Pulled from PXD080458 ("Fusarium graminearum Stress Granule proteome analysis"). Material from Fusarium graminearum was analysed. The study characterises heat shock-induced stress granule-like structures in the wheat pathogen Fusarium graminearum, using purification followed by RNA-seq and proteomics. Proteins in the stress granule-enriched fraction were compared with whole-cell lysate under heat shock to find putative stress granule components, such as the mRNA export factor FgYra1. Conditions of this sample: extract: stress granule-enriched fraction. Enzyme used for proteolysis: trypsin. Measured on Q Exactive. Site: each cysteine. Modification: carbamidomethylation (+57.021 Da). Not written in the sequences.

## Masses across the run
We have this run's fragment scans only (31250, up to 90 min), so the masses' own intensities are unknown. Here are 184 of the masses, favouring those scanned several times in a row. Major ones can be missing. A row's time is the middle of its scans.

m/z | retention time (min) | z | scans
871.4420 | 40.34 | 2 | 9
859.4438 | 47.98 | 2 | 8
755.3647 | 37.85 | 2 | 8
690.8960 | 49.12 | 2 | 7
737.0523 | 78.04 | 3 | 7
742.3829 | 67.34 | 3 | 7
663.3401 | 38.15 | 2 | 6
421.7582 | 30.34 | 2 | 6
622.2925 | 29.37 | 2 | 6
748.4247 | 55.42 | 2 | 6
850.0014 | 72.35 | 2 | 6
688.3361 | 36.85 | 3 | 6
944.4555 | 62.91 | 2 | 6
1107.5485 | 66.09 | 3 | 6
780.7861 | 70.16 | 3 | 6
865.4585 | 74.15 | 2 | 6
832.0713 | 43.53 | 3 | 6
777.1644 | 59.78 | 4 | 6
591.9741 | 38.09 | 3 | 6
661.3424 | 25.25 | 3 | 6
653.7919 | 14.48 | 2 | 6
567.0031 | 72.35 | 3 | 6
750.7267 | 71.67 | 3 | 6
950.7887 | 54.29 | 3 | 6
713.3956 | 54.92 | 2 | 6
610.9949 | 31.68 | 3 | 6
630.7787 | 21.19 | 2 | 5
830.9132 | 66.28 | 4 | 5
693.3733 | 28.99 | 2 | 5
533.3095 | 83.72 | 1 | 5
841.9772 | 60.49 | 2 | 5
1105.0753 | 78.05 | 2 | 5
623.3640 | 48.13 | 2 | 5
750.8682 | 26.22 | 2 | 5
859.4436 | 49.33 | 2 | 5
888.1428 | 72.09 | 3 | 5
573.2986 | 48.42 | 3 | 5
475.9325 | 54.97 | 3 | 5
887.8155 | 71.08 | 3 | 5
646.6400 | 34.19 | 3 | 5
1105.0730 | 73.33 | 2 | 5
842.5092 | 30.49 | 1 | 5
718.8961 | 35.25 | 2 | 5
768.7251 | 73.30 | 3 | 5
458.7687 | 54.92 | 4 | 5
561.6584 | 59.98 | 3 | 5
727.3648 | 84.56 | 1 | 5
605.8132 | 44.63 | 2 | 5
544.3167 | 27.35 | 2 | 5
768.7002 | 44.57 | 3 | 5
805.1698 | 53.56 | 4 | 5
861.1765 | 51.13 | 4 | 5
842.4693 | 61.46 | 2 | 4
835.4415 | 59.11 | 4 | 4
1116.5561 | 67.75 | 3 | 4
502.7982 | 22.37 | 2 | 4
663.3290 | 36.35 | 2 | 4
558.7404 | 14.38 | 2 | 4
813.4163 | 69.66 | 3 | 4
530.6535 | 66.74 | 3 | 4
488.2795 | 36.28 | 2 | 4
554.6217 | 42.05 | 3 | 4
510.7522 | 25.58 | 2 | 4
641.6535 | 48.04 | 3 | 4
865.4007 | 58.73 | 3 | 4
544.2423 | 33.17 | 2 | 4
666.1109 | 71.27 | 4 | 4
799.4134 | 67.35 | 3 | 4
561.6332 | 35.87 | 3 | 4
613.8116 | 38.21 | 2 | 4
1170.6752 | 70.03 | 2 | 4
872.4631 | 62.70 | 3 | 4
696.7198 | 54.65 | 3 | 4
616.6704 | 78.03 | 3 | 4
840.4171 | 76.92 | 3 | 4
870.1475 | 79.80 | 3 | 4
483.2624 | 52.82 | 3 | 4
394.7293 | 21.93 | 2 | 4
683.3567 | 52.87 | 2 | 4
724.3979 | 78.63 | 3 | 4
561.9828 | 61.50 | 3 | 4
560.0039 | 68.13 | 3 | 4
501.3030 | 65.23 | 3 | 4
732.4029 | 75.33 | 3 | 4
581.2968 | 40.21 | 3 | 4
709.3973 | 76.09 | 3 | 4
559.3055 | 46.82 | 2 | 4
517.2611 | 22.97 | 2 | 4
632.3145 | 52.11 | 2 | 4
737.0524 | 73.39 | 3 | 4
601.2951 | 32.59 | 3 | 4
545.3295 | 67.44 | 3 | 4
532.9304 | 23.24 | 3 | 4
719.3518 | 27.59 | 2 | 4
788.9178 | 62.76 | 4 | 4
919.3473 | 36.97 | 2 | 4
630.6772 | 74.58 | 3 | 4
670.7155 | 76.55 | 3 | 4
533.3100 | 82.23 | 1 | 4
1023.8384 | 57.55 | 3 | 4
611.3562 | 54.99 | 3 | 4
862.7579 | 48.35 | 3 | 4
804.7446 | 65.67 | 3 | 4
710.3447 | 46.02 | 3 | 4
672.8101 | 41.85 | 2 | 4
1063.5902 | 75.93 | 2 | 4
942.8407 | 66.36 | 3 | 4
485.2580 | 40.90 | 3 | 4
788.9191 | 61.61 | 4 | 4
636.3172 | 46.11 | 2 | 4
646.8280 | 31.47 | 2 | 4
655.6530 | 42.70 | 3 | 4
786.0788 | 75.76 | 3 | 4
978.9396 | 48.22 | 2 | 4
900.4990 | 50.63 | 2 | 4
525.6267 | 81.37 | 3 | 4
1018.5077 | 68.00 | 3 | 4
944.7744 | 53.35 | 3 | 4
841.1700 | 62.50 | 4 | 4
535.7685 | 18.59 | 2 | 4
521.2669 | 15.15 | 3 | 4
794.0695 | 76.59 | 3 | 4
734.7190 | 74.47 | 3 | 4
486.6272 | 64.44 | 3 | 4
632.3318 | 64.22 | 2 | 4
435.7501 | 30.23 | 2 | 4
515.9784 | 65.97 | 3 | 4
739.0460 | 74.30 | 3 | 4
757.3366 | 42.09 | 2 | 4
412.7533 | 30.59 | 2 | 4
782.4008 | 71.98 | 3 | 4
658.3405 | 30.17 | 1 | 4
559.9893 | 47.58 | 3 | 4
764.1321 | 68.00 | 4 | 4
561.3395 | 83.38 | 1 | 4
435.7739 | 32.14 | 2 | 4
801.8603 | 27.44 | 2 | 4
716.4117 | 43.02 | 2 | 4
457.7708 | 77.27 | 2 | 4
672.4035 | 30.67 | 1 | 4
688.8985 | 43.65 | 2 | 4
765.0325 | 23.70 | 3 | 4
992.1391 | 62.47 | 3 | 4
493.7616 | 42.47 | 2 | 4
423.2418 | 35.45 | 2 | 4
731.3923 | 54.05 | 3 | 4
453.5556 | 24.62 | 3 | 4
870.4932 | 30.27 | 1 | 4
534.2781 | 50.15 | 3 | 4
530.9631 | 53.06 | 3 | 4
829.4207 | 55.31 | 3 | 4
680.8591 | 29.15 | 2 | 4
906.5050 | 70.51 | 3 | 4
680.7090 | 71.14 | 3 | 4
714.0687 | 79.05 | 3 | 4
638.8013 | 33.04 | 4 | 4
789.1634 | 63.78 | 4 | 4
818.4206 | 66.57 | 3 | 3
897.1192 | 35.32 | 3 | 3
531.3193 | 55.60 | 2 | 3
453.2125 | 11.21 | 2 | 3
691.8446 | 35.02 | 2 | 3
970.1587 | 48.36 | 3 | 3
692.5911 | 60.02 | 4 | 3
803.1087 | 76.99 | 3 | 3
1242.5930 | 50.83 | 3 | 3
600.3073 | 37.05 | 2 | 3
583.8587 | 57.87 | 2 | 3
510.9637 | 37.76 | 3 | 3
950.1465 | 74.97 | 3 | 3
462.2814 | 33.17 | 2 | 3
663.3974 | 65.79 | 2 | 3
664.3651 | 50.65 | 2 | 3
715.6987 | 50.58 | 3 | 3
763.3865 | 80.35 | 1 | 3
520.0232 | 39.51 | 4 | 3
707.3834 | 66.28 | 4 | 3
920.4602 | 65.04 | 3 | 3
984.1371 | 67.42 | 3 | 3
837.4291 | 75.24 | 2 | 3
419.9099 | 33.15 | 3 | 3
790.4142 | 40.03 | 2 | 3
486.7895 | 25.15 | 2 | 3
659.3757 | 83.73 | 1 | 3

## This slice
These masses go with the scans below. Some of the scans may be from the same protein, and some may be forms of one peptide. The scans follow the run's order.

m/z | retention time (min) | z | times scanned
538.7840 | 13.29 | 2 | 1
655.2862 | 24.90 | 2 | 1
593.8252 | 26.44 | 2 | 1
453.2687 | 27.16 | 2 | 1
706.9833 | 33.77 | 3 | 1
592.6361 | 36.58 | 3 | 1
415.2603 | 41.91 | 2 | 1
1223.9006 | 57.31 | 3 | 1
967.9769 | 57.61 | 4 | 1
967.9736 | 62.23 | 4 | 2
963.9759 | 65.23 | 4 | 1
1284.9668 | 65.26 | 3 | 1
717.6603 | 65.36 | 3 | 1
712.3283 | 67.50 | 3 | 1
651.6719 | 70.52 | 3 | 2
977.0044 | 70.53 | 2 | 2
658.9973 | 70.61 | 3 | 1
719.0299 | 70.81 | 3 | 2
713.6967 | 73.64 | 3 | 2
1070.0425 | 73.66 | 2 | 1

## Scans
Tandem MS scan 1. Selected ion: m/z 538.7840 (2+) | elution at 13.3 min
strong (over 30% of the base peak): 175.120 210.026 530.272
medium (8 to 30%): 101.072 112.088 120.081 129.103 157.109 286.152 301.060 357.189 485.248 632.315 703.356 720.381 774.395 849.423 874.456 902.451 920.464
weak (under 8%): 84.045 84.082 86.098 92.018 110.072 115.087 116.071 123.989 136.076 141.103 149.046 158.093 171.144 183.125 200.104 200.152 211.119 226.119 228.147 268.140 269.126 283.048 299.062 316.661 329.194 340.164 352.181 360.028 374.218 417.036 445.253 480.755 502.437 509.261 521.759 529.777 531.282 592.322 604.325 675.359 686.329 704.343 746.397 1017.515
Fragment annotation: 175.120 is y1 +R; 374.218 is y3 +AQ; 445.253 is y4 +A; 592.322 is y5 +F; 720.381 is y6 +Q; 849.423 is y7 +E; 920.464 is y8 +A; 228.147 is b2 +RA; 357.189 is b3 +E; 485.248 is b4 +Q; 632.315 is b5 +F; 316.661 is b5^2; 703.356 is b6 +A; 352.181 is b6^2; 774.395 is b7 +A; 902.451 is b8 +Q; 157.109 is y1-18; 158.093 is y1-17; 286.152 is y2-17; 211.119 is b2-17; 340.164 is b3-17; 686.329 is b6-17; 200.152 is a2; 329.194 is a3; 604.325 is a5; 675.359 is a6; 746.397 is a7; 874.456 is a8; 529.777 is precursor-18^2; 530.272 is precursor-17^2; 200.104 is int. AQ; 84.045 is Imm-E-18; 101.072 is Imm-Q; 112.088 is Imm-R-17; 120.081 is Imm-F
Possible identities: {"RAEQFAAQR": "99%"}
From: Clathrin light chain (FUG_LOCUS511997, A0A4E9EJR2, Gibberella zeae)

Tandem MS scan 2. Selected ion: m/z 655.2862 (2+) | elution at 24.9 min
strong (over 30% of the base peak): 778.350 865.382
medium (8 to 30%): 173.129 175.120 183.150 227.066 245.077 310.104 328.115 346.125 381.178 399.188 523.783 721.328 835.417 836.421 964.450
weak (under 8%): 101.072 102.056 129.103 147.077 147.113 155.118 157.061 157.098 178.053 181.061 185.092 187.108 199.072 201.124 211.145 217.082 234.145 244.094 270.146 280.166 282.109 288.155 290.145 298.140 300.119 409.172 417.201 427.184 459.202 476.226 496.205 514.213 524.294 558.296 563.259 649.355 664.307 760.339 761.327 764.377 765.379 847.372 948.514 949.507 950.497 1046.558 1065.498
Fragment annotation: 175.120 is y1 +R; 290.145 is y2 +D; 476.226 is y3 +W; 563.259 is y4 +S; 664.307 is y5 +T; 721.328 is y6 +G; 778.350 is y7 +G; 865.382 is y8 +S; 964.450 is y9 +V; 1065.498 is y10 +T; 245.077 is b2 +ED; 346.125 is b3 +T; 459.202 is y3-17; 760.339 is y7-18; 761.327 is y7-17; 847.372 is y8-18; 227.066 is b2-18; 328.115 is b3-18; 427.184 is b4-18; 514.213 is b5-18; 102.056 is a1; 217.082 is a2; 173.129 is int. TV-28; 187.108 is int. VS; 201.124 is int. TV; 270.146 is int. TVS-18; 288.155 is int. TVS
Possible identities: {"EDTVSGGTSWDR": "99%"}
From: Clathrin light chain (FUG_LOCUS511997, A0A4E9EJR2, Gibberella zeae)

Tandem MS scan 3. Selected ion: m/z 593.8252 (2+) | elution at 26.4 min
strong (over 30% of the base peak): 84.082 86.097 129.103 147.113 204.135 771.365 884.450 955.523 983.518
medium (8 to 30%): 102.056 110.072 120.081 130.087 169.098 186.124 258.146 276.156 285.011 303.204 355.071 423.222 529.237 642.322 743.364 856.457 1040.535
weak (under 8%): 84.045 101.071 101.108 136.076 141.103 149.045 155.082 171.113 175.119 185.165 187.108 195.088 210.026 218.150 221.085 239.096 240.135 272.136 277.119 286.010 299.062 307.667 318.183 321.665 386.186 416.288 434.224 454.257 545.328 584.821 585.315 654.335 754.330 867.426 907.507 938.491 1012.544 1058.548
Fragment annotation: 147.113 is y1 +K; 204.135 is y2 +G; 303.204 is y3 +V; 416.288 is y4 +L; 545.328 is y5 +E; 272.136 is b2 +RD; 529.237 is b4 +QE; 642.322 is b5 +I; 321.665 is b5^2; 771.365 is b6 +E; 386.186 is b6^2; 884.450 is b7 +L; 983.518 is b8 +V; 1040.535 is b9 +G; 129.103 is y1-18; 130.087 is y1-17; 186.124 is y2-18; 187.108 is y2-17; 867.426 is b7-17; 856.457 is a7; 955.523 is a8; 1012.544 is a9; 584.821 is precursor-18^2; 585.315 is precursor-17^2; 84.045 is Imm-E-18; 84.082 is Imm-K-17; 86.097 is Imm-L/I; 101.071 is Imm-Q; 101.108 is Imm-K; 102.056 is Imm-E
Possible identities: {"RDQEIELVGK": "99%"}
From: Elongation factor Tu (FUG_LOCUS122190, A0A2H3HLZ4, Gibberella zeae)

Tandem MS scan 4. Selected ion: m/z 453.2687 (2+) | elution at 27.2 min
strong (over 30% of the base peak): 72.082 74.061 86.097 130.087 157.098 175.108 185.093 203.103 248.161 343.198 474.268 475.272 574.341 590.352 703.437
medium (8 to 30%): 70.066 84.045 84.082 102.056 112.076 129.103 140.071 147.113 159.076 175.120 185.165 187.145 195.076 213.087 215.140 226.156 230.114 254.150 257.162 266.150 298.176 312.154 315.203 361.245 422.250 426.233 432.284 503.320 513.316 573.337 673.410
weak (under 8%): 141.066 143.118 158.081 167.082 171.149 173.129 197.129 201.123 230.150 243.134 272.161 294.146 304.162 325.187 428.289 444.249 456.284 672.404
Fragment annotation: 147.113 is y1 +K; 248.161 is y2 +T; 361.245 is y3 +I; 432.284 is y4 +A; 503.320 is y5 +A; 590.352 is y6 +S; 703.437 is y7 +L; 203.103 is b2 +TT; 129.103 is y1-18; 130.087 is y1-17; 230.150 is y2-18; 185.093 is b2-18; 298.176 is b3-18; 74.061 is a1; 175.108 is a2; 141.066 is int. SA-18; 159.076 is int. SA; 173.129 is int. LS-28; 187.145 is int. TL-28; 197.129 is int. TL-18; 201.123 is int. LS; 215.140 is int. TL; 230.114 is int. SAA; 254.150 is int. LSA-18; 272.161 is int. LSA; 343.198 is int. LSAA; 84.082 is Imm-K-17; 86.097 is Imm-L/I
Possible identities: {"TTLSAAITK": "99%"}
From: Elongation factor Tu (FUG_LOCUS122190, A0A2H3HLZ4, Gibberella zeae)

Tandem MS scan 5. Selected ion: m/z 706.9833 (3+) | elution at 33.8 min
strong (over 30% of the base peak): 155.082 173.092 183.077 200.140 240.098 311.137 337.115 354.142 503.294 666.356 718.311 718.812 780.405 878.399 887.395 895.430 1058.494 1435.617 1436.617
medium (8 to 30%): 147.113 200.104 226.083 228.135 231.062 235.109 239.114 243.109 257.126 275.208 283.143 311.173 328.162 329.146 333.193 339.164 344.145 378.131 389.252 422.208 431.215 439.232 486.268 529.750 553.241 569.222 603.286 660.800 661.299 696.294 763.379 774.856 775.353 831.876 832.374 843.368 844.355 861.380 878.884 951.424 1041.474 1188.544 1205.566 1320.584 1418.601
Fragment annotation: 147.113 is y1 +K; 275.208 is y2 +K; 389.252 is y3 +N; 503.294 is y4 +N; 666.356 is y5 +Y; 780.405 is y6 +N; 895.430 is y7 +D; 1058.494 is y8 +Y; 529.750 is y8^2; 1205.566 is y9 +F; 603.286 is y9^2; 1320.584 is y10 +D; 660.800 is y10^2; 1435.617 is y11 +D; 718.311 is y11^2; 774.856 is y12^2 +I; 831.876 is y13^2 +N; 329.146 is b3 +EAQ; 486.268 is y4-17; 763.379 is y6-17; 878.399 is y7-17; 1041.474 is y8-17; 1188.544 is y9-17; 1418.601 is y11-17; 887.395 is y14-17^2; 951.424 is y15-17^2; 183.077 is b2-18; 311.137 is b3-18; 553.241 is b5-18; 173.092 is a2; 200.104 is int. AQ; 200.140 is int. NI-28; 228.135 is int. NI; 231.062 is int. DD; 243.109 is int. QN; 257.126 is int. QQ; 328.162 is int. AQQ; 344.145 is int. IDD; 378.131 is int. DDF; 661.299 is y10^2+i; 718.812 is y11^2+i; 775.353 is y12^2+i; 832.374 is y13^2+i; 1436.617 is y11+i
Possible identities: {"EAQQNIDDFYDNYNNKK": "99%"}
From: Clathrin light chain (FUG_LOCUS511997, A0A4E9EJR2, Gibberella zeae)

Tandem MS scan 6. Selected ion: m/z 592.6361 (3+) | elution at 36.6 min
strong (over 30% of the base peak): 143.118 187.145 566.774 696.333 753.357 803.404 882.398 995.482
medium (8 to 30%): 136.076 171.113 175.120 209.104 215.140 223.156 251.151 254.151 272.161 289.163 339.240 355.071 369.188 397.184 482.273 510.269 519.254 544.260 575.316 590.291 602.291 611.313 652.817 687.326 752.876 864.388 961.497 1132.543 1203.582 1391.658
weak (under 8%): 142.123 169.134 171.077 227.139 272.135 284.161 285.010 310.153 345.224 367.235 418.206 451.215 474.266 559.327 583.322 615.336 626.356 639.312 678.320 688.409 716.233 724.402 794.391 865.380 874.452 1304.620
Fragment annotation: 175.120 is y1 +R; 289.163 is y2 +N; 418.206 is y3 +E; 519.254 is y4 +T; 590.291 is y5 +A; 753.357 is y6 +Y; 882.398 is y7 +E; 995.482 is y8 +I; 1132.543 is y9 +H; 566.774 is y9^2; 1203.582 is y10 +A; 602.291 is y10^2; 1304.620 is y11 +T; 652.817 is y11^2; 1391.658 is y12 +S; 696.333 is y12^2; 752.876 is y13^2 +I; 803.404 is y14^2 +T; 171.113 is b2 +GI; 272.161 is b3 +T; 272.135 is y2-17; 864.388 is y7-18; 687.326 is y12-18^2; 794.391 is y14-18^2; 254.151 is b3-18; 367.235 is b4-18; 626.356 is b7-18; 143.118 is a2; 187.145 is int. IT-28; 209.104 is int. AH; 215.140 is int. IT; 223.156 is int. HI-28; 251.151 is int. HI; 310.153 is int. TAH; 397.184 is int. STAH; 136.076 is Imm-Y
Possible identities: {"GITISTAHIEYATENR": "99%"}
From: Elongation factor Tu (FUG_LOCUS122190, A0A2H3HLZ4, Gibberella zeae)

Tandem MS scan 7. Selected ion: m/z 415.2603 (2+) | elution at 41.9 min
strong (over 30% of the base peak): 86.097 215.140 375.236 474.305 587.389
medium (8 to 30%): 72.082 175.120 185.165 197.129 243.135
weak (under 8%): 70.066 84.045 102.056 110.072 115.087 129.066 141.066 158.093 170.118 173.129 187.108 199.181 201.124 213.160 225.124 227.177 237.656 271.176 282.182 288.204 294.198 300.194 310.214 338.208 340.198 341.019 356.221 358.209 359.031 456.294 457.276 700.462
Fragment annotation: 175.120 is y1 +R; 288.204 is y2 +L; 375.236 is y3 +S; 474.305 is y4 +V; 237.656 is y4^2; 587.389 is y5 +L; 294.198 is y5^2; 243.135 is b2 +EL; 356.221 is b3 +L; 158.093 is y1-17; 271.176 is y2-17; 358.209 is y3-17; 456.294 is y4-18; 457.276 is y4-17; 225.124 is b2-18; 338.208 is b3-18; 102.056 is a1; 215.140 is a2; 173.129 is int. SL-28; 185.165 is int. LV-28; 187.108 is int. VS; 199.181 is int. LL-28; 201.124 is int. SL; 213.160 is int. LV; 227.177 is int. LL; 282.182 is int. LVS-18; 300.194 is int. LVS; 72.082 is Imm-V; 84.045 is Imm-E-18; 86.097 is Imm-L/I
Possible identities: {"ELLVSLR": "99%"}
From: Clathrin light chain (FUG_LOCUS511997, A0A4E9EJR2, Gibberella zeae)

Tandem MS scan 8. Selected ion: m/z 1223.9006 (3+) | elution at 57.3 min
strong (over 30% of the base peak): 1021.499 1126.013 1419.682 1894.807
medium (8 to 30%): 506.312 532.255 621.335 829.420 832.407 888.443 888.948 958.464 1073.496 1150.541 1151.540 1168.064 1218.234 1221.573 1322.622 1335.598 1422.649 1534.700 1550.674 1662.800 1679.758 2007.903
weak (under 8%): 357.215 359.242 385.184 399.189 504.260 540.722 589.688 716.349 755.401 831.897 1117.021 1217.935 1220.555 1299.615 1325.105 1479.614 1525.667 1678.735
Fragment annotation: 359.242 is y3 +LAR; 506.312 is y4 +F; 621.335 is y5 +D; 1021.499 is y9; 1150.541 is y10 +E; 1221.573 is y11 +A; 1322.622 is y12 +T; 1419.682 is y13 +P; 1534.700 is y14 +D; 1662.800 is y15 +K; 831.897 is y15^2; 888.443 is y16^2 +I; 1168.064 is y22^2; 385.184 is b3 +(+42.01)-ADR; 532.255 is b4 +F; 716.349 is b6 +PS; 829.420 is b7 +L; 958.464 is b8 +E; 1073.496 is b9 +D; 1220.555 is b10 +F; 1335.598 is b11 +D; 1550.674 is b14 +SGA; 1678.735 is b15 +Q; 1894.807 is b17 +TD; 2007.903 is b18 +I; 1126.013 is b20^2 +KD; 1325.105 is b24^2; 1117.021 is b20-18^2; 504.260 is a4; 1218.234 is precursor-17^3; 357.215 is int. DIK; 399.189 is int. PTAE; 888.948 is y16^2+i; 1151.540 is y10+i
Possible identities: {"(+42.01)-ADRFPSLEDFDSGAQTDIKDPTAEPSTDDFLAR": "99%"}
From: Clathrin light chain (FUG_LOCUS511997, A0A4E9EJR2, Gibberella zeae)

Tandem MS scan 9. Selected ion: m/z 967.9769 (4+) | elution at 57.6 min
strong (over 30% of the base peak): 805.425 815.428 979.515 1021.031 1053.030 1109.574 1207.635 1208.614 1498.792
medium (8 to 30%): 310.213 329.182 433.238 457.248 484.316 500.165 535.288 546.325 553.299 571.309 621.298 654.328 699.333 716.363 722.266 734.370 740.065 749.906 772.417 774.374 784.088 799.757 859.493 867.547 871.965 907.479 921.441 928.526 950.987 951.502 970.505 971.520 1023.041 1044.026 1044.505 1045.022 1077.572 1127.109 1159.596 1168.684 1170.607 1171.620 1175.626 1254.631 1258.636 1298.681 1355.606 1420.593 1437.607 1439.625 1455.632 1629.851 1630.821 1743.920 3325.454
Fragment annotation: 433.238 is y4; 546.325 is y5 +I; 772.417 is y7 +PE; 928.526 is y8 +R; 1170.607 is y10 +NQ; 1298.681 is y11 +Q; 1498.792 is y13 +SL; 749.906 is y13^2; 1629.851 is y14 +M; 815.428 is y14^2; 871.965 is y15^2 +L; 907.479 is y16^2 +A; 950.987 is y17^2 +S; 979.515 is y18^2 +G; 1053.030 is y19^2 +M(+15.99); 1109.574 is y20^2 +I; 1207.635 is y22^2 +PV; 805.425 is y22^3; 571.309 is b5; 734.370 is b6 +Y; 1455.632 is b13; 329.182 is y6-18^2; 970.505 is y18-18^2; 1021.031 is y19-64^2; 1044.026 is y19-18^2; 1044.505 is y19-17^2; 1077.572 is y20-64^2; 1175.626 is y22-64^2; 553.299 is b5-18; 716.363 is b6-18; 774.374 is b7-17; 921.441 is b8-17; 1437.607 is b13-18; 310.213 is int. PVI; 457.248 is int. PVIM(+15.99); 1171.620 is y10+i
Possible identities: {"ELLNTYGFEGDDTPVIM(+15.99)GSALMSLQNQRPEIGTQK": "99%"}
From: Elongation factor Tu (FUG_LOCUS122190, A0A2H3HLZ4, Gibberella zeae)

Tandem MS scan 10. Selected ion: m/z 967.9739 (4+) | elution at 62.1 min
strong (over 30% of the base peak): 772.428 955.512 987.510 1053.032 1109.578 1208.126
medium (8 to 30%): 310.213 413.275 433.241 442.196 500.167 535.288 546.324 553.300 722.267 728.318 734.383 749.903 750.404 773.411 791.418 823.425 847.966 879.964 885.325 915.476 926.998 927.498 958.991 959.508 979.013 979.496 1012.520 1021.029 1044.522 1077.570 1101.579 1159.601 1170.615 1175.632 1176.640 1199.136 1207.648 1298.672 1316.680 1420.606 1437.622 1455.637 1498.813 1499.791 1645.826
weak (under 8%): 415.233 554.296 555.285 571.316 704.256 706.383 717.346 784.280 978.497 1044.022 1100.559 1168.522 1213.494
The same precursor as scan 9, but 4 min later. A modification may sit on another residue here, which would move the fragments between the two sites. Shared peaks include that scan's y7, y10, y11, y13, y13^2, y19^2, y20^2 and y22^2.
Fragment annotation: 433.241 is y4; 546.324 is y5 +I; 772.428 is y7 +PE; 1170.615 is y10 +NQR; 1298.672 is y11 +Q; 706.383 is y12^2 +L; 1498.813 is y13 +S; 749.903 is y13^2; 1645.826 is y14 +M(+15.99); 823.425 is y14^2; 879.964 is y15^2 +L; 915.476 is y16^2 +A; 958.991 is y17^2 +S; 987.510 is y18^2 +G; 1053.032 is y19^2 +M; 1109.578 is y20^2 +I; 1207.648 is y22^2 +PV; 571.316 is b5; 734.383 is b6 +Y; 1455.637 is b13; 415.233 is y4-18; 791.418 is y14-64^2; 847.966 is y15-64^2; 926.998 is y17-64^2; 955.512 is y18-64^2; 978.497 is y18-18^2; 979.013 is y18-17^2; 1021.029 is y19-64^2; 1044.022 is y19-18^2; 1044.522 is y19-17^2; 1077.570 is y20-64^2; 1100.559 is y20-18^2; 1175.632 is y22-64^2; 1199.136 is y22-17^2; 553.300 is b5-18; 717.346 is b6-17; 1437.622 is b13-18; 310.213 is int. PVI; 750.404 is y13^2+i; 927.498 is y17-64^2+i
Possible identities: {"ELLNTYGFEGDDTPVIMGSALM(+15.99)SLQNQRPEIGTQK": "99%"}
From: Elongation factor Tu (FUG_LOCUS122190, A0A2H3HLZ4, Gibberella zeae)

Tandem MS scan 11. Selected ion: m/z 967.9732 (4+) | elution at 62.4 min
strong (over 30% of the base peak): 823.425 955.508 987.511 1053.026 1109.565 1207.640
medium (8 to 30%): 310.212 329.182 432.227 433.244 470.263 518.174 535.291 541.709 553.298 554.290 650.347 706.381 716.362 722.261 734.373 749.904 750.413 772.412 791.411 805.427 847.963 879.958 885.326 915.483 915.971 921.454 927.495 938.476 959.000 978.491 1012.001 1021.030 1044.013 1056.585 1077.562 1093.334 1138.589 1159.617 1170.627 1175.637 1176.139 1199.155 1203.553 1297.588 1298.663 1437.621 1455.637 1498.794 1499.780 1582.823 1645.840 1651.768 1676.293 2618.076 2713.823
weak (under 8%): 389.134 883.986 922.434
Same precursor as scan 10 and at about the same time. Recurring here: that scan's y14^2, y15^2, y16^2, y17^2, y18^2, y19^2, y20^2 and y22^2.
Fragment annotation: 433.244 is y4; 772.412 is y7 +PEI; 1056.585 is y9 +QR; 1170.627 is y10 +N; 1298.663 is y11 +Q; 706.381 is y12^2 +L; 1498.794 is y13 +S; 749.904 is y13^2; 1645.840 is y14 +M(+15.99); 823.425 is y14^2; 879.958 is y15^2 +L; 915.483 is y16^2 +A; 959.000 is y17^2 +S; 987.511 is y18^2 +G; 1053.026 is y19^2 +M; 1109.565 is y20^2 +I; 1207.640 is y22^2 +PV; 805.427 is y22^3; 470.263 is b4; 734.373 is b6 +TY; 938.476 is b8 +GF; 1455.637 is b13; 1651.768 is b15 +PV; 329.182 is y6-18^2; 847.963 is y15-64^2; 955.508 is y18-64^2; 978.491 is y18-18^2; 1021.030 is y19-64^2; 1044.013 is y19-18^2; 1175.637 is y22-64^2; 553.298 is b5-18; 554.290 is b5-17; 716.362 is b6-18; 1437.621 is b13-18; 310.212 is int. PVI; 389.134 is int. GDDT; 1176.139 is y22-64^2+i
Possible identities: {"ELLNTYGFEGDDTPVIMGSALM(+15.99)SLQNQRPEIGTQK": "99%"}
From: Elongation factor Tu (FUG_LOCUS122190, A0A2H3HLZ4, Gibberella zeae)

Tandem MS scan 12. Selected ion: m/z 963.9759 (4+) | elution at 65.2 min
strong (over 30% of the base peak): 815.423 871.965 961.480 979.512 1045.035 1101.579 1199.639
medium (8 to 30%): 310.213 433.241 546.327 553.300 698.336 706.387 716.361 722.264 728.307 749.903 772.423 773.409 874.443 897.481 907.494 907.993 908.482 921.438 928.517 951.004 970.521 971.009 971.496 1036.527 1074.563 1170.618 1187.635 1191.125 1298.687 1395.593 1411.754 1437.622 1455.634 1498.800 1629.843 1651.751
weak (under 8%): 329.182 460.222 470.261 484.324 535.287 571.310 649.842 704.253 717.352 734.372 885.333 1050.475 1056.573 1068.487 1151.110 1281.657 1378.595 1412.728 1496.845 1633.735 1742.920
Compared with scan 11, the neutral mass is about 15.99 Da lighter. The peaks in common include scan 11's y4, y7, y9, y10, y11, y12^2, y13 and y13^2. Shifted by that mass, divided by the ion's charge: scan 11's y14 to 1629.843, y14^2 to 815.423, y15^2 to 871.965, y16^2 to 907.494, y17^2 to 951.004.
Fragment annotation: 433.241 is y4; 546.327 is y5 +I; 772.423 is y7 +PE; 928.517 is y8 +R; 1056.573 is y9 +Q; 1170.618 is y10 +N; 1298.687 is y11 +Q; 649.842 is y11^2; 1411.754 is y12 +L; 706.387 is y12^2; 1498.800 is y13 +S; 749.903 is y13^2; 1629.843 is y14 +M; 815.423 is y14^2; 1742.920 is y15 +L; 871.965 is y15^2; 907.494 is y16^2 +A; 951.004 is y17^2 +S; 979.512 is y18^2 +G; 1045.035 is y19^2 +M; 1101.579 is y20^2 +I; 1151.110 is y21^2 +V; 1199.639 is y22^2 +P; 470.261 is b4; 571.310 is b5 +T; 734.372 is b6 +Y; 1455.634 is b13; 1651.751 is b15 +PV; 329.182 is y6-18^2; 1281.657 is y11-17; 970.521 is y18-18^2; 971.009 is y18-17^2; 1036.527 is y19-17^2; 1191.125 is y22-17^2; 553.300 is b5-18; 716.361 is b6-18; 717.352 is b6-17; 921.438 is b8-17; 1050.475 is b9-17; 1437.622 is b13-18; 1633.735 is b15-18; 310.213 is int. PVI; 460.222 is int. MSLQ; 907.993 is y16^2+i
Possible identities: {"ELLNTYGFEGDDTPVIMGSALMSLQNQRPEIGTQK": "99%"}
From: Elongation factor Tu (FUG_LOCUS122190, A0A2H3HLZ4, Gibberella zeae)

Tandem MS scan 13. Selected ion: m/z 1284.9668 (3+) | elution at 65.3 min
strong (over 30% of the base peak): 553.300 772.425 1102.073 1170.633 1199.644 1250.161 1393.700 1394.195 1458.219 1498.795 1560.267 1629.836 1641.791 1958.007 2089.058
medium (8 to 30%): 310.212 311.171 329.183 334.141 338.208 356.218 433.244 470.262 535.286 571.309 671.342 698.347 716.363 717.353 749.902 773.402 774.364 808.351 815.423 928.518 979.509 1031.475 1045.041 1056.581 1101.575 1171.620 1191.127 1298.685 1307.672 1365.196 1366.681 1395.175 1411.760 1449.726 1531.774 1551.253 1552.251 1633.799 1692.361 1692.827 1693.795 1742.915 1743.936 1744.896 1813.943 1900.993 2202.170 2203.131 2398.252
Same neutral mass as scan 12, at another charge and at about the same time. Shared peaks include that scan's y13^2, y14, y14^2, y15, y18^2, y19^2, y20^2 and y22^2.
Fragment annotation: 433.244 is y4; 772.425 is y7 +PEI; 928.518 is y8 +R; 1056.581 is y9 +Q; 1170.633 is y10 +N; 1298.685 is y11 +Q; 1411.760 is y12 +L; 1498.795 is y13 +S; 749.902 is y13^2; 1629.836 is y14 +M; 815.423 is y14^2; 1742.915 is y15 +L; 1813.943 is y16 +A; 1900.993 is y17 +S; 1958.007 is y18 +G; 979.509 is y18^2; 2089.058 is y19 +M; 1045.041 is y19^2; 2202.170 is y20 +I; 1101.575 is y20^2; 2398.252 is y22 +PV; 1199.644 is y22^2; 1250.161 is y23^2 +T; 1307.672 is y24^2 +D; 1365.196 is y25^2 +D; 1393.700 is y26^2 +G; 1458.219 is y27^2 +E; 1531.774 is y28^2 +F; 1560.267 is y29^2 +G; 1641.791 is y30^2 +Y; 356.218 is b3 +ELL; 470.262 is b4 +N; 571.309 is b5 +T; 329.183 is y6-18^2; 1191.127 is y22-17^2; 1449.726 is y27-17^2; 1551.253 is y29-18^2; 338.208 is b3-18; 553.300 is b5-18; 716.363 is b6-18; 717.353 is b6-17; 774.364 is b7-17; 310.212 is int. PVI; 334.141 is int. GFE; 1102.073 is y20^2+i; 1394.195 is y26^2+i
Possible identities: {"ELLNTYGFEGDDTPVIMGSALMSLQNQRPEIGTQK": "99%"}
From: Elongation factor Tu (FUG_LOCUS122190, A0A2H3HLZ4, Gibberella zeae)

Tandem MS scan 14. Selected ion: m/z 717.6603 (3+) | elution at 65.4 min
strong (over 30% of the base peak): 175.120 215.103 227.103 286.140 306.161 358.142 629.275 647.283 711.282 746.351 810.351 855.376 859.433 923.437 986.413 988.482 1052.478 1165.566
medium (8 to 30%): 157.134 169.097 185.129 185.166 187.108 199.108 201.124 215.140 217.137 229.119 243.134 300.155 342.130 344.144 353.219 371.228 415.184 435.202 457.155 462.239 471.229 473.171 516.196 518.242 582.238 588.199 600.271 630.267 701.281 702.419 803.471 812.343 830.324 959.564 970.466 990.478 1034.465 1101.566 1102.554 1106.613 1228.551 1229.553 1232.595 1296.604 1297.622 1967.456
Fragment annotation: 175.120 is y1 +R; 306.161 is y2 +M; 435.202 is y3 +E; 582.238 is y4 +M(+15.99); 711.282 is y5 +E; 810.351 is y6 +V; 923.437 is y7 +L; 1052.478 is y8 +E; 1165.566 is y9 +L; 1296.604 is y10 +M; 215.103 is b2 +VD; 286.140 is b3 +A; 629.275 is b6 +IDD; 855.376 is b8 +PE; 986.413 is b9 +M; 1228.551 is b11 +LE; 518.242 is y4-64; 647.283 is y5-64; 746.351 is y6-64; 859.433 is y7-64; 988.482 is y8-64; 1034.465 is y8-18; 1101.566 is y9-64; 187.108 is a2; 157.134 is int. AI-28; 185.129 is int. AI; 199.108 is int. PE-28; 201.124 is int. ID-28; 215.140 is int. LE-28; 227.103 is int. PE; 229.119 is int. ID; 243.134 is int. LE; 300.155 is int. DAI; 342.130 is int. DPE; 344.144 is int. IDD; 358.142 is int. PEM; 415.184 is int. DAID; 457.155 is int. DDPE; 471.229 is int. PEML; 473.171 is int. DPEM; 600.271 is int. PEMLE; 1229.553 is b11+i
Possible identities: {"VDAIDDPEMLELVEM(+15.99)EMR": "99%"}
From: Elongation factor Tu (FUG_LOCUS122190, A0A2H3HLZ4, Gibberella zeae)

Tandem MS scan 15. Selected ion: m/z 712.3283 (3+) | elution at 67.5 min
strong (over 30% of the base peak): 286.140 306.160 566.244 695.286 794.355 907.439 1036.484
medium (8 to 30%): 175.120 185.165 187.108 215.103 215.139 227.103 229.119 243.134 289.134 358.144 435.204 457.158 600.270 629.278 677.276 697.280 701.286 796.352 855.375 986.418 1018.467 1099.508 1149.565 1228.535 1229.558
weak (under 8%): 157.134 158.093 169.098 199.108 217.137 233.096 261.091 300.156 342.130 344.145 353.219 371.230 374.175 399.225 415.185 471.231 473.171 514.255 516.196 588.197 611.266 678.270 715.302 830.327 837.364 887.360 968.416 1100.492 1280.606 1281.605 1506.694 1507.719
Relative to scan 14, this peptide measures about 16.00 Da lighter. The peaks in common include scan 14's b3, b6, b8, b9, b11, y1, y2 and y3. Moved by the same mass: scan 14's y4 to 566.244, y5 to 695.286, y6 to 794.355, y7 to 907.439, y8 to 1036.484.
Fragment annotation: 175.120 is y1 +R; 306.160 is y2 +M; 435.204 is y3 +E; 566.244 is y4 +M; 695.286 is y5 +E; 794.355 is y6 +V; 907.439 is y7 +L; 1036.484 is y8 +E; 1149.565 is y9 +L; 1280.606 is y10 +M; 1506.694 is y12 +PE; 215.103 is b2 +VD; 286.140 is b3 +A; 399.225 is b4 +I; 514.255 is b5 +D; 629.278 is b6 +D; 855.375 is b8 +PE; 986.418 is b9 +M; 1099.508 is b10 +L; 1228.535 is b11 +E; 158.093 is y1-17; 289.134 is y2-17; 677.276 is y5-18; 611.266 is b6-18; 837.364 is b8-18; 187.108 is a2; 371.230 is a4; 199.108 is int. PE-28; 215.139 is int. LE-28; 227.103 is int. PE; 229.119 is int. ID; 233.096 is int. EM-28; 243.134 is int. LE; 261.091 is int. EM; 300.156 is int. DAI; 342.130 is int. DPE; 344.145 is int. IDD; 358.144 is int. PEM; 374.175 is int. EML; 415.185 is int. DAID; 457.158 is int. DDPE; 471.231 is int. PEML; 473.171 is int. DPEM; 600.270 is int. PEMLE; 1281.605 is y10+i
Possible identities: {"VDAIDDPEMLELVEMEMR": "99%"}
From: Elongation factor Tu (FUG_LOCUS122190, A0A2H3HLZ4, Gibberella zeae)

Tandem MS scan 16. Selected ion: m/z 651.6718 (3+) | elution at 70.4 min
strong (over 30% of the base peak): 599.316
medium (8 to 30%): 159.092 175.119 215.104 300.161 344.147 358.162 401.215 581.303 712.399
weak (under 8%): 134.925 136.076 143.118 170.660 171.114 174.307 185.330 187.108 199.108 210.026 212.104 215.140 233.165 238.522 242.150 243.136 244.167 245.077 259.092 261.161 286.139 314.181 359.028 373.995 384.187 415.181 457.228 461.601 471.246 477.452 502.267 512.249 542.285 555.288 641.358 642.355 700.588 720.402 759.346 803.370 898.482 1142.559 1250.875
Fragment annotation: 175.119 is y1 +R; 401.215 is y3 +PE; 502.267 is y4 +T; 599.316 is y5 +P; 300.161 is y5^2; 898.482 is y7 +WI; 1142.559 is y9 +DE; 215.104 is b2 +VD; 344.147 is b3 +E; 457.228 is b4 +L; 641.358 is b6 +LA; 712.399 is b7 +A; 384.187 is y3-17; 581.303 is y5-18; 187.108 is a2; 143.118 is int. AV-28; 171.114 is int. AV; 199.108 is int. PT; 215.140 is int. EL-28; 242.150 is int. AAV; 243.136 is int. EL; 245.077 is int. DE; 286.139 is int. AVD; 358.162 is int. DEL; 415.181 is int. AVDE; 471.246 is int. DELL; 159.092 is Imm-W
Possible identities: {"VDELLAAVDEWIPTPER": "99%"}
From: Elongation factor Tu (FUG_LOCUS122190, A0A2H3HLZ4, Gibberella zeae)

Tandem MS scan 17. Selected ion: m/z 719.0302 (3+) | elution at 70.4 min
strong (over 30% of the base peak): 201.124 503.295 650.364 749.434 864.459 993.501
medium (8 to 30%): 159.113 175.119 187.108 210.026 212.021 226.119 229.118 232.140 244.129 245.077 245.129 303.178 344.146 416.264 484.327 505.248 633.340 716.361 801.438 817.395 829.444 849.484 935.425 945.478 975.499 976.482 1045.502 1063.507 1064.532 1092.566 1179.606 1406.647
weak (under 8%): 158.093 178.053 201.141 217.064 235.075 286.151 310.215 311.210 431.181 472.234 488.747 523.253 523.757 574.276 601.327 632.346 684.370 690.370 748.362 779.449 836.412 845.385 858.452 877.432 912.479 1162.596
Fragment annotation: 175.119 is y1 +R; 232.140 is y2 +G; 303.178 is y3 +A; 416.264 is y4 +I; 503.295 is y5 +S; 650.364 is y6 +F; 749.434 is y7 +V; 864.459 is y8 +D; 993.501 is y9 +E; 1092.566 is y10 +V; 1179.606 is y11 +S; 229.118 is b2 +DL; 344.146 is b3 +D; 716.361 is b6 +KPF; 829.444 is b7 +L; 976.482 is b8 +M(+15.99); 488.747 is b8^2; 1063.507 is b9 +S; 1162.596 is b10 +V; 1406.647 is b12 +ED; 158.093 is y1-17; 286.151 is y3-17; 632.346 is y6-18; 633.340 is y6-17; 975.499 is y9-18; 912.479 is b8-64; 1045.502 is b9-18; 523.253 is b9-18^2; 201.124 is a2; 159.113 is int. SV-28; 187.108 is int. SV; 217.064 is int. M(+15.99)S-18; 235.075 is int. M(+15.99)S; 244.129 is int. DK; 245.077 is int. ED; 245.129 is int. PF; 431.181 is int. SVED; 505.248 is int. PFLM(+15.99); 523.757 is b9-18^2+i
Possible identities: {"DLDKPFLM(+15.99)SVEDVFSIAGR": "99%"}
From: Elongation factor Tu (FUG_LOCUS122190, A0A2H3HLZ4, Gibberella zeae)

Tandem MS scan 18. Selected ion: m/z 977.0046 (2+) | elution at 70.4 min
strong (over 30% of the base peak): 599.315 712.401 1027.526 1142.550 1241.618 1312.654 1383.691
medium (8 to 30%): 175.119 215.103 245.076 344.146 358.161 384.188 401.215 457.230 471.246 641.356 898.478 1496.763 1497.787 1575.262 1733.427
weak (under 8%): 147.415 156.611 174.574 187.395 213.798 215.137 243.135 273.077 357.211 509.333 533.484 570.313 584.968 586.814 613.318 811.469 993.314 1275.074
Same neutral mass as scan 16, at another charge and at about the same time. Shared peaks include scan 16's b3, b4, b6, y1, y3, y5, y7 and y9.
Fragment annotation: 175.119 is y1 +R; 401.215 is y3 +PE; 599.315 is y5 +PT; 898.478 is y7 +WI; 1027.526 is y8 +E; 1142.550 is y9 +D; 1312.654 is y11 +AV; 1383.691 is y12 +A; 1496.763 is y13 +L; 215.103 is b2 +VD; 344.146 is b3 +E; 457.230 is b4 +L; 570.313 is b5 +L; 641.356 is b6 +A; 1241.618 is b11; 384.188 is y3-17; 243.135 is int. EL; 245.076 is int. DE; 358.161 is int. DEL; 471.246 is int. DELL
Possible identities: {"VDELLAAVDEWIPTPER": "99%"}
From: Elongation factor Tu (FUG_LOCUS122190, A0A2H3HLZ4, Gibberella zeae)

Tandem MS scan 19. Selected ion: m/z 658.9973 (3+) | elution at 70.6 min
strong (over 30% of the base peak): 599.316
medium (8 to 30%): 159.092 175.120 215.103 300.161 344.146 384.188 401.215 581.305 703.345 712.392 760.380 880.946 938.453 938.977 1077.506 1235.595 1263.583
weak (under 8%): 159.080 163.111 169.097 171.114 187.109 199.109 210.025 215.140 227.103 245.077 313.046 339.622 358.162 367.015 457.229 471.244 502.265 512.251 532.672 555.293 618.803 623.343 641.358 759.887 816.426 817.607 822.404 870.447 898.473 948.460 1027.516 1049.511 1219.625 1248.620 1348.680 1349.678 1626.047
Relative to scan 18, this peptide measures about 21.98 Da heavier. Recurring here: that scan's b3, b4, b6, y1, y3, y5, y7 and y8. Moved by the same mass: that scan's b11 to 1263.583.
Fragment annotation: 175.120 is y1 +R; 401.215 is y3 +PE; 502.265 is y4 +T; 599.316 is y5 +P; 300.161 is y5^2; 898.473 is y7 +WI; 1027.516 is y8 +E; 703.345 is y12^2; 759.887 is y13^2 +L; 816.426 is y14^2 +L; 880.946 is y15^2 +E; 938.453 is y16^2 +D; 215.103 is b2 +VD; 344.146 is b3 +E; 457.229 is b4 +L; 641.358 is b6 +LA; 712.392 is b7 +A; 948.460 is b9 +VD(+21.98); 1077.506 is b10 +E; 1263.583 is b11 +W; 384.188 is y3-17; 581.305 is y5-18; 623.343 is b6-18; 187.109 is a2; 1049.511 is a10; 1235.595 is a11; 171.114 is int. AV; 199.109 is int. PT; 227.103 is int. PE; 245.077 is int. DE; 358.162 is int. DEL; 471.244 is int. DELL; 159.092 is Imm-W
Possible identities: {"VDELLAAVDEWIPTPER and a sodium ion in place of a proton (+21.982 Da), position not fixed by the fragments": "90%"}
From: Elongation factor Tu (FUG_LOCUS122190, A0A2H3HLZ4, Gibberella zeae)

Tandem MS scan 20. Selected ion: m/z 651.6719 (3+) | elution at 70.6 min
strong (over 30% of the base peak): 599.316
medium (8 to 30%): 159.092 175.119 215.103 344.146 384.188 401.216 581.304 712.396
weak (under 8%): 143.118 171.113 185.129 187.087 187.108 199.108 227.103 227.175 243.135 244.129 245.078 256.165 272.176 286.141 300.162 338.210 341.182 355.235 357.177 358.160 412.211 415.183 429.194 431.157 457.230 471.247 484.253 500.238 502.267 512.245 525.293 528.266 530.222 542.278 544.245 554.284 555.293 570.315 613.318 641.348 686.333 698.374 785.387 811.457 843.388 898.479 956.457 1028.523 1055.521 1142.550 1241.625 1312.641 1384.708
Same precursor as scan 16 and at about the same time. The peaks in common include scan 16's b7, y1, y3, y4, y5, y5^2, y7 and y9.
Fragment annotation: 175.119 is y1 +R; 401.216 is y3 +PE; 502.267 is y4 +T; 599.316 is y5 +P; 300.162 is y5^2; 898.479 is y7 +WI; 1142.550 is y9 +DE; 215.103 is b2 +VD; 344.146 is b3 +E; 457.230 is b4 +L; 570.315 is b5 +L; 641.348 is b6 +A; 712.396 is b7 +A; 811.457 is b8 +V; 1055.521 is b10 +DE; 384.188 is y3-17; 484.253 is y4-18; 581.304 is y5-18; 187.108 is a2; 143.118 is int. AV-28; 171.113 is int. AV; 185.129 is int. LA; 199.108 is int. PT; 227.103 is int. PE; 227.175 is int. LL; 243.135 is int. EL; 245.078 is int. DE; 256.165 is int. LAA; 286.141 is int. AVD; 355.235 is int. LAAV; 357.177 is int. AAVD; 358.160 is int. DEL; 415.183 is int. AVDE; 431.157 is int. DEW; 471.247 is int. DELL; 530.222 is int. VDEW; 544.245 is int. DEWI; 159.092 is Imm-W
Possible identities: {"VDELLAAVDEWIPTPER": "99%"}
From: Elongation factor Tu (FUG_LOCUS122190, A0A2H3HLZ4, Gibberella zeae)

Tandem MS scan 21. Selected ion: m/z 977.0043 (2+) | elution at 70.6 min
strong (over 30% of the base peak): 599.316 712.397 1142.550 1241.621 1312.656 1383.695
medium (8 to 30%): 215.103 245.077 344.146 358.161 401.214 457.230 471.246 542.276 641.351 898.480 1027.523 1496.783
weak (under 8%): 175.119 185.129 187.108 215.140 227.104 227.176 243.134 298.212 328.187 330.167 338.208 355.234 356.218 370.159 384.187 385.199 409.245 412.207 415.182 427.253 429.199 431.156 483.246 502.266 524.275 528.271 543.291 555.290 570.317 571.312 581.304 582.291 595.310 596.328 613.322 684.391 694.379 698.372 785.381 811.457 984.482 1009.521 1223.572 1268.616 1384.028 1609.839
Same neutral mass as scan 20, at another charge and at about the same time. Shared peaks include scan 20's b6, b8, y1, y3, y4, y5, y7 and y9.
Fragment annotation: 175.119 is y1 +R; 401.214 is y3 +PE; 502.266 is y4 +T; 599.316 is y5 +P; 898.480 is y7 +WI; 1027.523 is y8 +E; 1142.550 is y9 +D; 1312.656 is y11 +AV; 1383.695 is y12 +A; 1496.783 is y13 +L; 215.103 is b2 +VD; 344.146 is b3 +E; 457.230 is b4 +L; 570.317 is b5 +L; 641.351 is b6 +A; 811.457 is b8 +AV; 384.187 is y3-17; 581.304 is y5-18; 582.291 is y5-17; 1009.521 is y8-18; 694.379 is b7-18; 187.108 is a2; 185.129 is int. LA; 215.140 is int. EL-28; 227.104 is int. PE; 227.176 is int. LL; 243.134 is int. EL; 245.077 is int. DE; 298.212 is int. LLA; 338.208 is int. ELL-18; 355.234 is int. LAAV; 356.218 is int. ELL; 358.161 is int. DEL; 409.245 is int. IPTP; 415.182 is int. AVDE; 427.253 is int. ELLA; 431.156 is int. DEW; 471.246 is int. DELL
Possible identities: {"VDELLAAVDEWIPTPER": "99%"}
From: Elongation factor Tu (FUG_LOCUS122190, A0A2H3HLZ4, Gibberella zeae)

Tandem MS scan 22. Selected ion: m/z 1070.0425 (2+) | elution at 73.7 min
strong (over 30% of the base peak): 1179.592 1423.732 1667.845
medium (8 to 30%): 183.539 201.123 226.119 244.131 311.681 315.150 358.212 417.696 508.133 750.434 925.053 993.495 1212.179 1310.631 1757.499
Fragment annotation: 993.495 is y9; 1179.592 is y11 +SV; 1310.631 is y12 +M; 1423.732 is y13 +L; 1667.845 is y15 +PF; 201.123 is a2; 358.212 is int. PFL
Possible identities: {"DLDKPFLMSVEDVFSIAGR": "90%"}
From: Elongation factor Tu (FUG_LOCUS122190, A0A2H3HLZ4, Gibberella zeae)

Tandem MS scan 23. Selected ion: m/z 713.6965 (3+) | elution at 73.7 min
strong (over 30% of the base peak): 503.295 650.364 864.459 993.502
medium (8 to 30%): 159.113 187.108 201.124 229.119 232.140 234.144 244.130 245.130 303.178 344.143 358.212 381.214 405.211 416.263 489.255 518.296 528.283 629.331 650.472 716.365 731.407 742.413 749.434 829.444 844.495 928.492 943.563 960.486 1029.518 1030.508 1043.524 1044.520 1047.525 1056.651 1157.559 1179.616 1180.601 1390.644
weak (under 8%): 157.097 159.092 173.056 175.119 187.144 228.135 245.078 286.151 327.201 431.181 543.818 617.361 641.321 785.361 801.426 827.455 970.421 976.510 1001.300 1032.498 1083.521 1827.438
Against scan 17, the neutral mass is about 16.00 Da lighter. Shared peaks include that scan's y3, y4, y5, y6, y7, y8, y9 and y11. Moved by the same mass: scan 17's b8 to 960.486, b9 to 1047.525, b12 to 1390.644.
Fragment annotation: 175.119 is y1 +R; 232.140 is y2 +G; 303.178 is y3 +A; 416.263 is y4 +I; 503.295 is y5 +S; 650.364 is y6 +F; 749.434 is y7 +V; 864.459 is y8 +D; 993.502 is y9 +E; 1179.616 is y11 +SV; 229.119 is b2 +DL; 344.143 is b3 +D; 716.365 is b6 +KPF; 829.444 is b7 +L; 960.486 is b8 +M; 1047.525 is b9 +S; 1390.644 is b12 +VED; 286.151 is y3-17; 1029.518 is b9-18; 1030.508 is b9-17; 201.124 is a2; 159.113 is int. SV-28; 187.108 is int. SV; 244.130 is int. DK; 245.078 is int. ED; 245.130 is int. PF; 358.212 is int. PFL; 431.181 is int. SVED; 489.255 is int. PFLM
Possible identities: {"DLDKPFLMSVEDVFSIAGR": "99%"}
From: Elongation factor Tu (FUG_LOCUS122190, A0A2H3HLZ4, Gibberella zeae)

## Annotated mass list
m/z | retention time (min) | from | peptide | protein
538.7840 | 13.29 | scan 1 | RAEQFAAQR | Clathrin light chain (A0A4E9EJR2)
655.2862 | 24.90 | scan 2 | EDTVSGGTSWDR | Clathrin light chain (A0A4E9EJR2)
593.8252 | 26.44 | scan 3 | RDQEIELVGK | Elongation factor Tu (A0A2H3HLZ4)
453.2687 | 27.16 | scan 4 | TTLSAAITK | Elongation factor Tu (A0A2H3HLZ4)
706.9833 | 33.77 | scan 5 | EAQQNIDDFYDNYNNKK | Clathrin light chain (A0A4E9EJR2)
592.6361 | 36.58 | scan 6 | GITISTAHIEYATENR | Elongation factor Tu (A0A2H3HLZ4)
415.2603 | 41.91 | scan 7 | ELLVSLR | Clathrin light chain (A0A4E9EJR2)
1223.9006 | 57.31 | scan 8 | (+42.01)-ADRFPSLEDFDSGAQTDIKDPTAEPSTDDFLAR | Clathrin light chain (A0A4E9EJR2)
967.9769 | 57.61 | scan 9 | ELLNTYGFEGDDTPVIM(+15.99)GSALMSLQNQRPEIGTQK | Elongation factor Tu (A0A2H3HLZ4)
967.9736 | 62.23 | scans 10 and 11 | ELLNTYGFEGDDTPVIMGSALM(+15.99)SLQNQRPEIGTQK | Elongation factor Tu (A0A2H3HLZ4)
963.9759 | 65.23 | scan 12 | ELLNTYGFEGDDTPVIMGSALMSLQNQRPEIGTQK | Elongation factor Tu (A0A2H3HLZ4)
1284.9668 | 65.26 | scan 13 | ELLNTYGFEGDDTPVIMGSALMSLQNQRPEIGTQK | Elongation factor Tu (A0A2H3HLZ4)
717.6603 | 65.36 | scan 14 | VDAIDDPEMLELVEM(+15.99)EMR | Elongation factor Tu (A0A2H3HLZ4)
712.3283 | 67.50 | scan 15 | VDAIDDPEMLELVEMEMR | Elongation factor Tu (A0A2H3HLZ4)
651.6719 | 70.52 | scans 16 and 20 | VDELLAAVDEWIPTPER | Elongation factor Tu (A0A2H3HLZ4)
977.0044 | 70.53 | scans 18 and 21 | VDELLAAVDEWIPTPER | Elongation factor Tu (A0A2H3HLZ4)
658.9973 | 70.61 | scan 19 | VDELLAAVDEWIPTPER + a sodium ion in place of a proton (+21.982 Da) (site open) | Elongation factor Tu (A0A2H3HLZ4)
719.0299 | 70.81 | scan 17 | DLDKPFLM(+15.99)SVEDVFSIAGR | Elongation factor Tu (A0A2H3HLZ4)
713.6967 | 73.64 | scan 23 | DLDKPFLMSVEDVFSIAGR | Elongation factor Tu (A0A2H3HLZ4)
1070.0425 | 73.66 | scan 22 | DLDKPFLMSVEDVFSIAGR | Elongation factor Tu (A0A2H3HLZ4)

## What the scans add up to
- Scans 1, 2, 5, 7 and 8: 5 peptides of Clathrin light chain (FUG_LOCUS511997, A0A4E9EJR2, Gibberella zeae). These scans cover residues 2-34, 154-162, 168-184, 203-214 and 240-246 of its 257 residues.
- Scans 3, 4, 6, 9, 10, 11, 12, 13, 14, 15, 16, 17, 18, 19, 20, 21, 22 and 23: 7 peptides of Elongation factor Tu (FUG_LOCUS122190, A0A2H3HLZ4, Gibberella zeae). These scans cover residues 69-77, 103-118, 181-269 and 284-293 of its 445 residues.